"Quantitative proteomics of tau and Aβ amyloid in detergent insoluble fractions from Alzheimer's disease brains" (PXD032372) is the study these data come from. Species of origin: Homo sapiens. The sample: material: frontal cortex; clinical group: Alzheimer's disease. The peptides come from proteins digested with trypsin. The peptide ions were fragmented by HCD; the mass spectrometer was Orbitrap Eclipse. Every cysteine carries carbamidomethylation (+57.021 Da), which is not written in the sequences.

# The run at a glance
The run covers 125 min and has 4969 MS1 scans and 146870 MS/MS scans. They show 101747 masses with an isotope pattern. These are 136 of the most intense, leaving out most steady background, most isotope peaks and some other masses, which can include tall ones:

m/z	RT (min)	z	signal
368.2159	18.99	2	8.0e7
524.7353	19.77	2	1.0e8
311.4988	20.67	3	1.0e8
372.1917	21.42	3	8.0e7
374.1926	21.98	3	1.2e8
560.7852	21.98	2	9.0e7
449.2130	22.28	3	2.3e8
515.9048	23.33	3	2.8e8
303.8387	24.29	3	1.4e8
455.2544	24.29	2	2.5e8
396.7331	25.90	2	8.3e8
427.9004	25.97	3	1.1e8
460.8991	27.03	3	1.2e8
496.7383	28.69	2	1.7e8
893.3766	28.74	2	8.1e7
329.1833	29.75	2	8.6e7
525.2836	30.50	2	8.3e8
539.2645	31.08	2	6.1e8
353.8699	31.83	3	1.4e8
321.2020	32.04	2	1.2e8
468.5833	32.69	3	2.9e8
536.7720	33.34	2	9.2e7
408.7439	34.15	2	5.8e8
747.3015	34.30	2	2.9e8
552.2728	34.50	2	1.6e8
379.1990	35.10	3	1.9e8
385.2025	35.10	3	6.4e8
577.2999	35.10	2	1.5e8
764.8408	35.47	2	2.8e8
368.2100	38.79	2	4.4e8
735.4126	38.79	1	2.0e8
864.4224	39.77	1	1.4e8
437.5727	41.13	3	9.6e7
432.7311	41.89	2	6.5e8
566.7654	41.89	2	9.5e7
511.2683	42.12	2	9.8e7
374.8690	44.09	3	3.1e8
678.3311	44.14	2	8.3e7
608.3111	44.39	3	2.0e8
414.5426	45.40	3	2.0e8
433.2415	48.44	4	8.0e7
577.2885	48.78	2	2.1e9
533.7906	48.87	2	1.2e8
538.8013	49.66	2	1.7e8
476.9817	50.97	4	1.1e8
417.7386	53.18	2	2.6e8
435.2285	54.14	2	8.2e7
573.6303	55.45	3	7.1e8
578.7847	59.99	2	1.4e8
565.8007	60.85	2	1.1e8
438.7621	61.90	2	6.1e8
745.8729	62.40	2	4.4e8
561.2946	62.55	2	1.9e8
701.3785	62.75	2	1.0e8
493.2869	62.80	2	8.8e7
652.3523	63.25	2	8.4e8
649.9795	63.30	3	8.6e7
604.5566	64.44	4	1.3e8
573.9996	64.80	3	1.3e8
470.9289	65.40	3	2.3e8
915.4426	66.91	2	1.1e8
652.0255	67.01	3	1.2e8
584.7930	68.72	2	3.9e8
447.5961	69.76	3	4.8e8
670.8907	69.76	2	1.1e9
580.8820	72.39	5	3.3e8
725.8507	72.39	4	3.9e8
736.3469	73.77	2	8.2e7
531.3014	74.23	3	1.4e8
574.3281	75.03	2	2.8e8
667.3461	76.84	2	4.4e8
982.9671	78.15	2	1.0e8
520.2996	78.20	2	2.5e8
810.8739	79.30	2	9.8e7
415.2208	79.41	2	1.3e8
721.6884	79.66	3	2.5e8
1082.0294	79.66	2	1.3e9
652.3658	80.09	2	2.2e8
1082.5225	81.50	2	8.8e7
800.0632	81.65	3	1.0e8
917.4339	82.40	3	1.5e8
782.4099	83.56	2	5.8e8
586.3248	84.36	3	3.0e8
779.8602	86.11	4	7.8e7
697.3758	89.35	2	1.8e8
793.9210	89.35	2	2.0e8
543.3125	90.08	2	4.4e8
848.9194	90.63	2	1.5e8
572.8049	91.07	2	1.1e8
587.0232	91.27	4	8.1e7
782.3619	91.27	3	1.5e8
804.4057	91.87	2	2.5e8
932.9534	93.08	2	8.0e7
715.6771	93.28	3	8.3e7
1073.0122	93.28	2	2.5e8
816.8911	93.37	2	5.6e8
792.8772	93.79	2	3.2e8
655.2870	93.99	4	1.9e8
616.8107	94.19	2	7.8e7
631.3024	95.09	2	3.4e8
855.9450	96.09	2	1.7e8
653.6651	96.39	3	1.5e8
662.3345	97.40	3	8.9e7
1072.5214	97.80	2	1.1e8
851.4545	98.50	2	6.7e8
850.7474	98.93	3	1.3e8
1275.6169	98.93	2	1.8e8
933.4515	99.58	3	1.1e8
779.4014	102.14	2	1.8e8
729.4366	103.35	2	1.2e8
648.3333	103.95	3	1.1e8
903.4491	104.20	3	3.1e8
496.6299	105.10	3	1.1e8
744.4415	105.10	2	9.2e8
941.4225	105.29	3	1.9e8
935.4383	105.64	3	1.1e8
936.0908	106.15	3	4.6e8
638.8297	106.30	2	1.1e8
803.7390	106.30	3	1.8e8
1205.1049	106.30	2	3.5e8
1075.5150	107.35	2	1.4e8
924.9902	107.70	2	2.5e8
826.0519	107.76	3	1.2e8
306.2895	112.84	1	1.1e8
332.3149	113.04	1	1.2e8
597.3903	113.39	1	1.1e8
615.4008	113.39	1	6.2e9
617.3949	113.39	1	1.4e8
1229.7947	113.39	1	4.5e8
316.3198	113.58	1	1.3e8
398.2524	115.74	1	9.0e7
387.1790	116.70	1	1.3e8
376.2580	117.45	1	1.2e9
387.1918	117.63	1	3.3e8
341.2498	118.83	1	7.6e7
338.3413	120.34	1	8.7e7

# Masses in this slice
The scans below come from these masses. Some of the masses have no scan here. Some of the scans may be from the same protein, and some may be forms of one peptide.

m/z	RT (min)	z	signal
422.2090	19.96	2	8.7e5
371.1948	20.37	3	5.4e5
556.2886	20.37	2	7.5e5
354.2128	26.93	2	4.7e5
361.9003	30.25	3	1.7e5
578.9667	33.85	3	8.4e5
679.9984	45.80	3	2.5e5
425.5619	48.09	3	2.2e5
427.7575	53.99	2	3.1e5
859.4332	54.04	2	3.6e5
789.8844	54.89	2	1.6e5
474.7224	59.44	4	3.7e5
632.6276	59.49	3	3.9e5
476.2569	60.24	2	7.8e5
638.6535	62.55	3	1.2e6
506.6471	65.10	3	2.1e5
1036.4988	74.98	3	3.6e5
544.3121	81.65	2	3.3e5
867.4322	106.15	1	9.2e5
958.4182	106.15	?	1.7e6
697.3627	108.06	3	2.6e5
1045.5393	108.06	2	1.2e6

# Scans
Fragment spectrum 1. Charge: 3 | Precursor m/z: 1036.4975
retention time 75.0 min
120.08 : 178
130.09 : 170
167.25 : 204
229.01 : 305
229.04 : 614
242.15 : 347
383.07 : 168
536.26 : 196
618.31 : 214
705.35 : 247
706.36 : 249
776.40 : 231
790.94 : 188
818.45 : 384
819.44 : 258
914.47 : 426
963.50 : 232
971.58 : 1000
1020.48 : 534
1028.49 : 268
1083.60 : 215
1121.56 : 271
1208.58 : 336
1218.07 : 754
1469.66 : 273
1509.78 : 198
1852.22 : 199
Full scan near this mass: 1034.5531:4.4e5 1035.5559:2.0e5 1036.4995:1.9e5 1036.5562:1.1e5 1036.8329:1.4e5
Peak labels: 1020.48 -> y9 | 1121.56 -> y10 | 1208.58 -> y11 | 1469.66 -> y14 | 914.47 -> b9 | 1509.78 -> b15 | 120.08 -> immonium F
Matches: {"AFSSSVVHVPGVNDIQSSSSTGQNMSQISR picked at isotope +1": "possible"}

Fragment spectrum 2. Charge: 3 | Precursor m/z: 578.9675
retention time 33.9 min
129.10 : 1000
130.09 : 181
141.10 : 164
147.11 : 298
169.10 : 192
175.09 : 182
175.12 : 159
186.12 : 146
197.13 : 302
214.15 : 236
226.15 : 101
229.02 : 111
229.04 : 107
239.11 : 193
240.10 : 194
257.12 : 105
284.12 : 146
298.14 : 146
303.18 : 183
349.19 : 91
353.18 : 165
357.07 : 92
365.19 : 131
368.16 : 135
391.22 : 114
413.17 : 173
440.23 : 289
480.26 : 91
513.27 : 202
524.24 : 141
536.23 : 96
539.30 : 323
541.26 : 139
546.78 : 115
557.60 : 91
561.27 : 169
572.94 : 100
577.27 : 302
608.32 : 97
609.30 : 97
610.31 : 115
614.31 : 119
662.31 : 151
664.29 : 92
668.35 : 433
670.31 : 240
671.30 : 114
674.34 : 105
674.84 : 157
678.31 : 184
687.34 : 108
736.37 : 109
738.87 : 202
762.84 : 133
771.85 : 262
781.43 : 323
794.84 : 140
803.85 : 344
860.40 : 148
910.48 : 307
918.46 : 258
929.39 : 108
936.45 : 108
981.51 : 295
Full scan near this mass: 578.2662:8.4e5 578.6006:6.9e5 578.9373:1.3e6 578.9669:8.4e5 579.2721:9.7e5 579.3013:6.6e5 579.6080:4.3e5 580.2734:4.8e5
Peak labels: 175.12 -> y1 | 303.18 -> y2 | 440.23 -> y3 | 539.30 -> y4 | 668.35 -> y5 | 781.43 -> y6 | 391.22 -> y6(2+) | 910.48 -> y7 | 981.51 -> y8 | 546.78 -> y9-NH3(2+) | 610.31 -> y10-H2O(2+) | 674.34 -> y11-H2O(2+) | 674.84 -> y11-NH3(2+) | 353.18 -> b3-NH3 | 480.26 -> b4-H2O | 608.32 -> b5-H2O | 609.30 -> b5-NH3 | 736.37 -> b6-H2O | 936.45 -> b8-H2O | 214.15 -> a2
Matches: {"QLQQQQAELEVHQR": "likely", "QQLQQQAELEVHQR": "unlikely"}

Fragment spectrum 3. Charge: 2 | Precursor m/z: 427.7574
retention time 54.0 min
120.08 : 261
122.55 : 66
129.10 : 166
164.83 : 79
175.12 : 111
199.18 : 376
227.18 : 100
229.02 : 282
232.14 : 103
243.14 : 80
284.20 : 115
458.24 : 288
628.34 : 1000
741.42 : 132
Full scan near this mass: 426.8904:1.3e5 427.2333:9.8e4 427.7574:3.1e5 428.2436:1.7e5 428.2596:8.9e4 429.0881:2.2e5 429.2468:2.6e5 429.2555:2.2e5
Peak labels: 175.12 -> y1 | 232.14 -> y2 | 458.24 -> y4 | 628.34 -> y6 | 741.42 -> y7 | 227.18 -> b2 | 284.20 -> b3 | 199.18 -> a2
Matches: {"LIGLPEGR": "confident"}

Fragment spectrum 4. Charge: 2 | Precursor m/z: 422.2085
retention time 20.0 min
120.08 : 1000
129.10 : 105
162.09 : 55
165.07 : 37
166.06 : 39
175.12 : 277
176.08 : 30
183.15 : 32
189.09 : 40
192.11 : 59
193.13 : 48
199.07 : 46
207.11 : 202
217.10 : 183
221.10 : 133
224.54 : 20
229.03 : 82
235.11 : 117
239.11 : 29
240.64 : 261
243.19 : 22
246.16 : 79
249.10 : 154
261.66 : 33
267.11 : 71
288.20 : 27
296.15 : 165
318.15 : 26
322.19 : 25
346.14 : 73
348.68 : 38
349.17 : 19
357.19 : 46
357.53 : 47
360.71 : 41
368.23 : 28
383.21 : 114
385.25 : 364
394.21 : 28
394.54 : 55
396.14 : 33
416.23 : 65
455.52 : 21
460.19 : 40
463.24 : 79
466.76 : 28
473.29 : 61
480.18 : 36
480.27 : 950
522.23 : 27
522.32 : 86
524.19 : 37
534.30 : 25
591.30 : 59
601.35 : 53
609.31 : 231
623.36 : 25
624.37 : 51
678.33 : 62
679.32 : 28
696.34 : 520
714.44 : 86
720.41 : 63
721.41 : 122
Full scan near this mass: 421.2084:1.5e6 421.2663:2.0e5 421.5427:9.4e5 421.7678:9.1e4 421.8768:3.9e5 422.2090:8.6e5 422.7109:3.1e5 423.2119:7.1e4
Peak labels: 175.12 -> y1 | 246.16 -> y2 | 383.21 -> y3 | 480.27 -> y4 | 240.64 -> y4(2+) | 609.31 -> y5 | 696.34 -> y6 | 348.68 -> y6(2+) | 235.11 -> b2 | 463.24 -> y4-NH3 | 591.30 -> y5-H2O | 296.15 -> y5-H2O(2+) | 678.33 -> y6-H2O | 217.10 -> b2-H2O | 346.14 -> b3-H2O | 207.11 -> a2 | 120.08 -> immonium F
Matches: {"FSEPHAR": "confident"}

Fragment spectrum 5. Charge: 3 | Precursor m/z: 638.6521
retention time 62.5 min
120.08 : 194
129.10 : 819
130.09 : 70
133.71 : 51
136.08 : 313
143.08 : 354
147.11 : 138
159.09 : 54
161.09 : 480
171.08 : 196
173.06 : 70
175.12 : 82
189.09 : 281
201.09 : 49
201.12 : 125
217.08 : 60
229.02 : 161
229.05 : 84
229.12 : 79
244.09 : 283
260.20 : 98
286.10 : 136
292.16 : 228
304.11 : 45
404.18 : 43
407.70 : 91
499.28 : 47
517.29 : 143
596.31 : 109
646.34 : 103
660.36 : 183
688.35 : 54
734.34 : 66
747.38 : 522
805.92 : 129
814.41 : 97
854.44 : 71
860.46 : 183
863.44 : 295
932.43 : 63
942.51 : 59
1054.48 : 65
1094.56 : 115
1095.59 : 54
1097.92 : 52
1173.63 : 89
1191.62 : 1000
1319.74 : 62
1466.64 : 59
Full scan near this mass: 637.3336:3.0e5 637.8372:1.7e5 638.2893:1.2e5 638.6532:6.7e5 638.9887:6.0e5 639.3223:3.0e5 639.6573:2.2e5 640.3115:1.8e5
Peak labels: 147.11 -> y1 | 260.20 -> y2 | 517.29 -> y4 | 646.34 -> y5 | 747.38 -> y6 | 860.46 -> y7 | 1094.56 -> y9 | 1191.62 -> y10 | 596.31 -> y10(2+) | 1319.74 -> y11 | 660.36 -> y11(2+) | 805.92 -> y14(2+) | 863.44 -> y15(2+) | 189.09 -> b2 | 304.11 -> b3 | 1054.48 -> b10 | 129.10 -> y1-H2O | 130.09 -> y1-NH3 | 499.28 -> y4-H2O | 1173.63 -> y10-H2O | 854.44 -> y15-H2O(2+) | 171.08 -> b2-H2O | 286.10 -> b3-H2O | 161.09 -> a2 | 173.06 -> int. DG | 217.08 -> int. TD | 244.09 -> int. DGA | 292.16 -> int. YK | 120.08 -> immonium F | 136.08 -> immonium Y
Matches: {"STDGAYKPSFLTEQELK": "confident"}

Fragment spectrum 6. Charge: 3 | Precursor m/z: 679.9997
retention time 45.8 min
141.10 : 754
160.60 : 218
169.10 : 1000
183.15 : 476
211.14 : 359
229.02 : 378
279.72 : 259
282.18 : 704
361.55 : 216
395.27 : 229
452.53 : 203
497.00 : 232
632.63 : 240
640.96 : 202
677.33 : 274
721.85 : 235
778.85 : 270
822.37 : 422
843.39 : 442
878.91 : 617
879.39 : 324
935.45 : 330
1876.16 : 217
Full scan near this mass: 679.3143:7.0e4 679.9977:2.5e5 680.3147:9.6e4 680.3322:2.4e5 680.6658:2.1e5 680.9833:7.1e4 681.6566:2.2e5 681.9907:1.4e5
Peak labels: nothing assigned
Matches: unidentified

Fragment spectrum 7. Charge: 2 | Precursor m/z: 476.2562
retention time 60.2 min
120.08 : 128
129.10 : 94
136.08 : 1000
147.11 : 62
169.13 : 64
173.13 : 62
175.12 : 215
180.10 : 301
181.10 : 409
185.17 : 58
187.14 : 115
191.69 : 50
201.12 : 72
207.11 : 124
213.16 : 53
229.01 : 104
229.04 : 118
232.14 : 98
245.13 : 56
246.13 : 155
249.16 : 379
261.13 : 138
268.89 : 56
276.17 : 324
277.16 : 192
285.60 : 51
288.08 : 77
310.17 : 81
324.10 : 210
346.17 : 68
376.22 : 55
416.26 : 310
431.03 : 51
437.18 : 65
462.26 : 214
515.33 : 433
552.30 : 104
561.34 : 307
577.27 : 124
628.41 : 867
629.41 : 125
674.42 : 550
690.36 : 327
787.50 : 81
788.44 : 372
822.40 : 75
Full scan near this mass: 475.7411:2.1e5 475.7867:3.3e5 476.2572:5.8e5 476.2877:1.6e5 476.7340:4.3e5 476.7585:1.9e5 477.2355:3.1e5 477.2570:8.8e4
Peak labels: 175.12 -> y1 | 232.14 -> y2 | 416.26 -> y4 | 515.33 -> y5 | 628.41 -> y6 | 788.44 -> y7 | 324.10 -> b2 | 437.18 -> b3 | 136.08 -> immonium Y
Matches: {"YCLVAIGR": "confident"}
Looks chimeric with: YLLVVSTR [z=2] - 276.17 -> y2 | 277.16 -> b2 | 462.26 -> y4 | 561.34 -> y5 | 674.42 -> y6 | 787.50 -> y7

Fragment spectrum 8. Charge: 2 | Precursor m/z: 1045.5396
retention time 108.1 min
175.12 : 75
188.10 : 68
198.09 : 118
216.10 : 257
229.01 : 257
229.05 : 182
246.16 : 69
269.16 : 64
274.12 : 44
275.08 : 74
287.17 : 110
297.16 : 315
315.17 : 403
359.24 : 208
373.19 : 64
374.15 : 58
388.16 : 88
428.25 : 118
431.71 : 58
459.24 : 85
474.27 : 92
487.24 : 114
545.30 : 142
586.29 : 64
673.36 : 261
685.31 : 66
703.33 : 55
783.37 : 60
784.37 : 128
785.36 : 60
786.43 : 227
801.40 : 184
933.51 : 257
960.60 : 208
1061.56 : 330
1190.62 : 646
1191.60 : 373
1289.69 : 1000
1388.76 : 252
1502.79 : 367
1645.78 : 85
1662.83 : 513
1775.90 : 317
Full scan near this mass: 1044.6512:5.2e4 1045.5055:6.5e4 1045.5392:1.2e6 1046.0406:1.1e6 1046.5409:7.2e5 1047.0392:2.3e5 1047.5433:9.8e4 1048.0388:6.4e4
Peak labels: 175.12 -> y1 | 246.16 -> y2 | 359.24 -> y3 | 474.27 -> y4 | 545.30 -> y5 | 673.36 -> y6 | 786.43 -> y7 | 933.51 -> y8 | 1061.56 -> y9 | 1190.62 -> y10 | 1289.69 -> y11 | 1388.76 -> y12 | 1502.79 -> y13 | 1662.83 -> y14 | 1775.90 -> y15 | 216.10 -> b2 | 315.17 -> b3 | 428.25 -> b4 | 801.40 -> b7 | 1645.78 -> y14-NH3 | 198.09 -> b2-H2O | 297.16 -> b3-H2O | 685.31 -> b6-NH3 | 783.37 -> b7-H2O | 784.37 -> b7-NH3 | 188.10 -> a2 | 287.17 -> a3 | 274.12 -> int. LC | 275.08 -> int. CN | 373.19 -> int. VLC | 374.15 -> int. CNV | 388.16 -> int. LCN | 487.24 -> int. VLCN
Matches: {"NTVLCNVVEQFLQADLAR": "confident"}

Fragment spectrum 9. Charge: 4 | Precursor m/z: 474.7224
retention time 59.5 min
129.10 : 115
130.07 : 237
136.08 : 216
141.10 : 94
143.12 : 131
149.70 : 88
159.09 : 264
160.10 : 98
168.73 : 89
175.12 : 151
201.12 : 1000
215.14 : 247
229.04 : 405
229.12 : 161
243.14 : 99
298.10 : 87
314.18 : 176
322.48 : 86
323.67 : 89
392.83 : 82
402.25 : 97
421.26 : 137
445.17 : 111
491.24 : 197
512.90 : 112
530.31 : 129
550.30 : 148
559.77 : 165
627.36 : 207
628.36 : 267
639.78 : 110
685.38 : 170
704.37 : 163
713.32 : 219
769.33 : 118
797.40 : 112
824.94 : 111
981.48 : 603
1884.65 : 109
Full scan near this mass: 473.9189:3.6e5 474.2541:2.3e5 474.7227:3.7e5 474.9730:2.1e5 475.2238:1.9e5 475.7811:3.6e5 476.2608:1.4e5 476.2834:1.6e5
Peak labels: 175.12 -> y1 | 981.48 -> y8 | 491.24 -> y8(2+) | 559.77 -> y9(2+) | 639.78 -> y10(2+) | 713.32 -> y11(2+) | 229.12 -> b2 | 769.33 -> y12-NH3(2+) | 201.12 -> a2 | 445.17 -> int. FCH
Matches: {"DILEFCHPEDQSHLR": "probable"}

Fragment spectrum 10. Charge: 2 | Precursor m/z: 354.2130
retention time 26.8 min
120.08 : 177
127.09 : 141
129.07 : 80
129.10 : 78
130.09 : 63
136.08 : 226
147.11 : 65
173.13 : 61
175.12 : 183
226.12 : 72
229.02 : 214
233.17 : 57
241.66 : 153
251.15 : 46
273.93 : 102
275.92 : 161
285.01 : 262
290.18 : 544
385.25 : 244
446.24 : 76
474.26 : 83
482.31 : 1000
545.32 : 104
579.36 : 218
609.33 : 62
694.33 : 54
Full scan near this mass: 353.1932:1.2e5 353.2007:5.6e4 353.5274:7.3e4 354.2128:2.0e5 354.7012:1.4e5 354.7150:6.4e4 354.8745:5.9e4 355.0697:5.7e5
Peak labels: 175.12 -> y1 | 385.25 -> y3 | 482.31 -> y4 | 241.66 -> y4(2+) | 579.36 -> y5 | 290.18 -> y5(2+) | 129.07 -> b2 | 226.12 -> b3
Matches: {"AGPPPLR": "confident"}

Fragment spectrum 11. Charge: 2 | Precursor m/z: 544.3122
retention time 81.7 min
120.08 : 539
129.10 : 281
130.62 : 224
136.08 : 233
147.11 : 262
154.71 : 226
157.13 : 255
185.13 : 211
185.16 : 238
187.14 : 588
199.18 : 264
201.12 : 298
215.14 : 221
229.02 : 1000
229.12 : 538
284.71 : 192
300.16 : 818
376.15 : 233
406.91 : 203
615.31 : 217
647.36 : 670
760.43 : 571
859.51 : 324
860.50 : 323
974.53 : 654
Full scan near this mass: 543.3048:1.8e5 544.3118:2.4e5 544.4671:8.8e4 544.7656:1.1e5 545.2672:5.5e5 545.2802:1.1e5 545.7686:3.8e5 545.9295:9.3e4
Peak labels: 147.11 -> y1 | 647.36 -> y6 | 760.43 -> y7 | 859.51 -> y8 | 974.53 -> y9 | 229.12 -> b2 | 129.10 -> y1-H2O | 201.12 -> a2
Matches: {"IDVLCGIGIK": "confident"}

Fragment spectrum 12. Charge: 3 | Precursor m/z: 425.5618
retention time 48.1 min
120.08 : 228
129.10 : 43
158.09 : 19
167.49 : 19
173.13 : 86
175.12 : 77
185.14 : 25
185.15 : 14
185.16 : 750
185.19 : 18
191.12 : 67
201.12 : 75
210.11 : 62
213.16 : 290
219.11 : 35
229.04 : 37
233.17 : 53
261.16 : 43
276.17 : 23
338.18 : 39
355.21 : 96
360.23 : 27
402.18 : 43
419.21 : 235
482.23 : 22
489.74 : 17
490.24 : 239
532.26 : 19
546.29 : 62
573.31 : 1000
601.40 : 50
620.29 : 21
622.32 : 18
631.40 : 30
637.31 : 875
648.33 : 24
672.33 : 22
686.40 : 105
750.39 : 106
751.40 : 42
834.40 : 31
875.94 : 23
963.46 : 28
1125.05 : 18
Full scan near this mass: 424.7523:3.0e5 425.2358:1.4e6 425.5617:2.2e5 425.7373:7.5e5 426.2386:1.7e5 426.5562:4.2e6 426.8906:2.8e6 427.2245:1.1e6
Peak labels: 175.12 -> y1 | 276.17 -> y2 | 648.33 -> y5 | 834.40 -> y6 | 963.46 -> y7 | 482.23 -> y7(2+) | 213.16 -> b2 | 158.09 -> y1-NH3 | 185.16 -> a2
Matches: {"LVVEWDKETR": "confident"}
Looks chimeric with: VLFAPM(ox)R [z=2] - 360.23 -> b3 | 419.21 -> y3 | 490.24 -> y4 | 637.31 -> y5 | 750.39 -> y6

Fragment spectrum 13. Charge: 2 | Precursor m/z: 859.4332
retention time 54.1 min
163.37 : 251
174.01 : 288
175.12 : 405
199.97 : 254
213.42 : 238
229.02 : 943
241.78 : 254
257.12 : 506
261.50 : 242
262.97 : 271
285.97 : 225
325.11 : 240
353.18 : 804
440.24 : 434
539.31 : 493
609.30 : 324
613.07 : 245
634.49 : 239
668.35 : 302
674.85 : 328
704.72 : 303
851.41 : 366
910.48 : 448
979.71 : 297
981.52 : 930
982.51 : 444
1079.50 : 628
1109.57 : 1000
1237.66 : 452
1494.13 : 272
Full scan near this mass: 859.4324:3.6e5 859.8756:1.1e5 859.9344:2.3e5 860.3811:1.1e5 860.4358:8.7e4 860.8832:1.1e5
Peak labels: 175.12 -> y1 | 440.24 -> y3 | 539.31 -> y4 | 668.35 -> y5 | 910.48 -> y7 | 981.52 -> y8 | 1109.57 -> y9 | 353.18 -> b3 | 609.30 -> b5 | 257.12 -> int. QQ
Matches: {"(pyro)-QLQQQQAELEVHQR": "confident"}

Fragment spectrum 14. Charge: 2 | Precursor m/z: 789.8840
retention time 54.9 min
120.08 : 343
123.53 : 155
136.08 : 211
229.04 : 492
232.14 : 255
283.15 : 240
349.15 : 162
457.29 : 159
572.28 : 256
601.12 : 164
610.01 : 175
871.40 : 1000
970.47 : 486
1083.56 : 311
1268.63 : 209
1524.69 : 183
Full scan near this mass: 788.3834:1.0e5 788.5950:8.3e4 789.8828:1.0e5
Peak labels: 232.14 -> y2 | 572.28 -> y5 | 871.40 -> y8 | 970.47 -> y9 | 1083.56 -> y10 | 1268.63 -> y12 | 283.15 -> a2 | 120.08 -> immonium F | 136.08 -> immonium Y
Matches: {"FYGQLVGNQPQN(deam)GR": "probable"}

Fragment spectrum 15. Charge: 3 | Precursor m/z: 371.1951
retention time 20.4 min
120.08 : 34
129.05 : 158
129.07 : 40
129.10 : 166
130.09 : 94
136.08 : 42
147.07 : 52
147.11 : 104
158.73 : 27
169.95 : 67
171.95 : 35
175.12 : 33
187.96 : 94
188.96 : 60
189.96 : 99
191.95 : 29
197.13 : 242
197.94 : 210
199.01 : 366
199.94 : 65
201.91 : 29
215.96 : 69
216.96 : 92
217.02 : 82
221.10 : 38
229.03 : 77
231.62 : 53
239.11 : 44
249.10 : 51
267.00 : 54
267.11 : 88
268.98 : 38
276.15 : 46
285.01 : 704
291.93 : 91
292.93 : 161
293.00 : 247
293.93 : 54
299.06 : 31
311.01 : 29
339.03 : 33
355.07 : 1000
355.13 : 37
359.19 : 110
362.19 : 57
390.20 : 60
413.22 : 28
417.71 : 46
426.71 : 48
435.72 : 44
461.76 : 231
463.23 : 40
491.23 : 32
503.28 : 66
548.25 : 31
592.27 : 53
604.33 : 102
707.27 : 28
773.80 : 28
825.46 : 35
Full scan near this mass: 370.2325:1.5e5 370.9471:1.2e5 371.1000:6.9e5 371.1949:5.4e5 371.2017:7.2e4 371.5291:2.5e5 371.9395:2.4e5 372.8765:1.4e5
Peak labels: 147.11 -> y1 | 276.15 -> y2 | 390.20 -> y3 | 503.28 -> y4 | 604.33 -> y5 | 435.72 -> y7(2+) | 129.10 -> y1-H2O | 130.09 -> y1-NH3 | 362.19 -> y6-H2O(2+) | 426.71 -> y7-H2O(2+) | 491.23 -> b4-NH3 | 592.27 -> b5-NH3
Matches: {"QIEHTLNEK": "probable"}

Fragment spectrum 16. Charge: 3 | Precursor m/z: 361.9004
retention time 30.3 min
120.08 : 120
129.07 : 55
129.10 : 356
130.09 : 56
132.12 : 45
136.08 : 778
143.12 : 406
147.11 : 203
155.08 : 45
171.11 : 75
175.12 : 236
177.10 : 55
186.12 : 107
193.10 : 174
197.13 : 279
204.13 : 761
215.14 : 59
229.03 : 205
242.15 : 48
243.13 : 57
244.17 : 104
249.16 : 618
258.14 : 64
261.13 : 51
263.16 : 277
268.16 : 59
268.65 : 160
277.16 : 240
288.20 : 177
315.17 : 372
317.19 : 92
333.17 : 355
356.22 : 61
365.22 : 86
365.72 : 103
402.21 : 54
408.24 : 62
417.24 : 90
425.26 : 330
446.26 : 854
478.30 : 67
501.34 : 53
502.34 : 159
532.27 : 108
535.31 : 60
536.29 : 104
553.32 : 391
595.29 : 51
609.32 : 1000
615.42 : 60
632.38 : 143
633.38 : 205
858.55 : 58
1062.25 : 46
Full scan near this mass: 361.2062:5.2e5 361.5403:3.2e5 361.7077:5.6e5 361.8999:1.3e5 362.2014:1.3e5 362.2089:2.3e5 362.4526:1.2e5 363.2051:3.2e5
Peak labels: 175.12 -> y1 | 288.20 -> y2 | 502.34 -> y4 | 615.42 -> y5 | 858.55 -> y7 | 478.30 -> y8(2+) | 356.22 -> precursor-NH3(3+)
Matches: {"KPDKLTILR": "probable"}

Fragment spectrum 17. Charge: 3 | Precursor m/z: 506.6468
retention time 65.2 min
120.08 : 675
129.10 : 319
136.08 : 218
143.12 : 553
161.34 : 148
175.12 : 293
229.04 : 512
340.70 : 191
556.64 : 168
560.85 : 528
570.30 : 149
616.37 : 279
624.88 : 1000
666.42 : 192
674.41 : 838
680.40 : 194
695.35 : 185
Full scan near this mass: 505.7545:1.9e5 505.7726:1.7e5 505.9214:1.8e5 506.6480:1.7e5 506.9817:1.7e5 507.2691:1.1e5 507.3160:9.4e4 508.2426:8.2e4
Peak labels: 175.12 -> y1 | 666.42 -> y6 | 560.85 -> y10(2+) | 624.88 -> y11(2+) | 674.41 -> y12(2+) | 616.37 -> y11-NH3(2+) | 143.12 -> a2
Matches: {"GIVQGQLRPLLAPR": "probable"}

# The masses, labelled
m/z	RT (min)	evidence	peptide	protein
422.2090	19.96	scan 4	FSEPHAR	PRKACB (or a close relative)
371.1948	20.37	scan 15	QIEHTLNEK	PRKACB (or a close relative)
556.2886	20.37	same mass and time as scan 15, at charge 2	QIEHTLNEK	PRKACB (or a close relative)
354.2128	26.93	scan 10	AGPPPLR	DTX3
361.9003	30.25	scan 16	KPDKLTILR	ARNT2 (or a close relative)
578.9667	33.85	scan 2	QLQQQQAELEVHQR (uncertain)	ARNT2, if the peptide is right
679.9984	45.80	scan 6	unknown	-
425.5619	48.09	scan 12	LVVEWDKETR	USP31
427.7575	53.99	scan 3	LIGLPEGR	HERC1
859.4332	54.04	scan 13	(pyro)-QLQQQQAELEVHQR	ARNT2
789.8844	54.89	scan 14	FYGQLVGNQPQN(deam)GR	DTX3
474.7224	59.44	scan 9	DILEFCHPEDQSHLR	ARNT2
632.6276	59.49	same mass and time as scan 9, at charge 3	DILEFCHPEDQSHLR	ARNT2
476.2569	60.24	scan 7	YCLVAIGR	ARNT2
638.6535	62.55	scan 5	STDGAYKPSFLTEQELK	ARNT2
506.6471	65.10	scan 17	GIVQGQLRPLLAPR	HERC1
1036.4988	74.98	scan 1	AFSSSVVHVPGVNDIQSSSSTGQNMSQISR picked at isotope +1 (uncertain)	ARNT2, if the peptide is right
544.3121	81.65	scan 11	IDVLCGIGIK	HERC1
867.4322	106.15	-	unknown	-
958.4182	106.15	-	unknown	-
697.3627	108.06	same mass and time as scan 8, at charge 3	NTVLCNVVEQFLQADLAR	TRIM25
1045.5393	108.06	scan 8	NTVLCNVVEQFLQADLAR	TRIM25

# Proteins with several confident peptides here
- Scans 3, 11 and 17: 3 peptides of Probable E3 ubiquitin-protein ligase HERC1 (HERC1, Q15751). These scans cover residues 4233-4242, 4268-4275 and 4437-4450 of its 4861 residues.
- Scans 4 and 15: 2 peptides of cAMP-dependent protein kinase catalytic subunit beta (PRKACB, P22694). These scans cover residues 85-93 and 139-145 of its 351 residues. Each could also come from a close relative.
- Scans 5, 7, 9, 13 and 16: 5 peptides of Aryl hydrocarbon receptor nuclear translocator 2 (ARNT2, Q9HBZ2). These scans cover residues 99-107, 123-139, 309-316, 369-383 and 440-453 of its 717 residues. 1 of the peptides could also come from a close relative. Scans 1 and 2 may belong here too.
- Scans 10 and 14: 2 peptides of Probable E3 ubiquitin-protein ligase DTX3 (DTX3, Q8N9I9). These scans cover residues 120-126 and 205-218 of its 347 residues.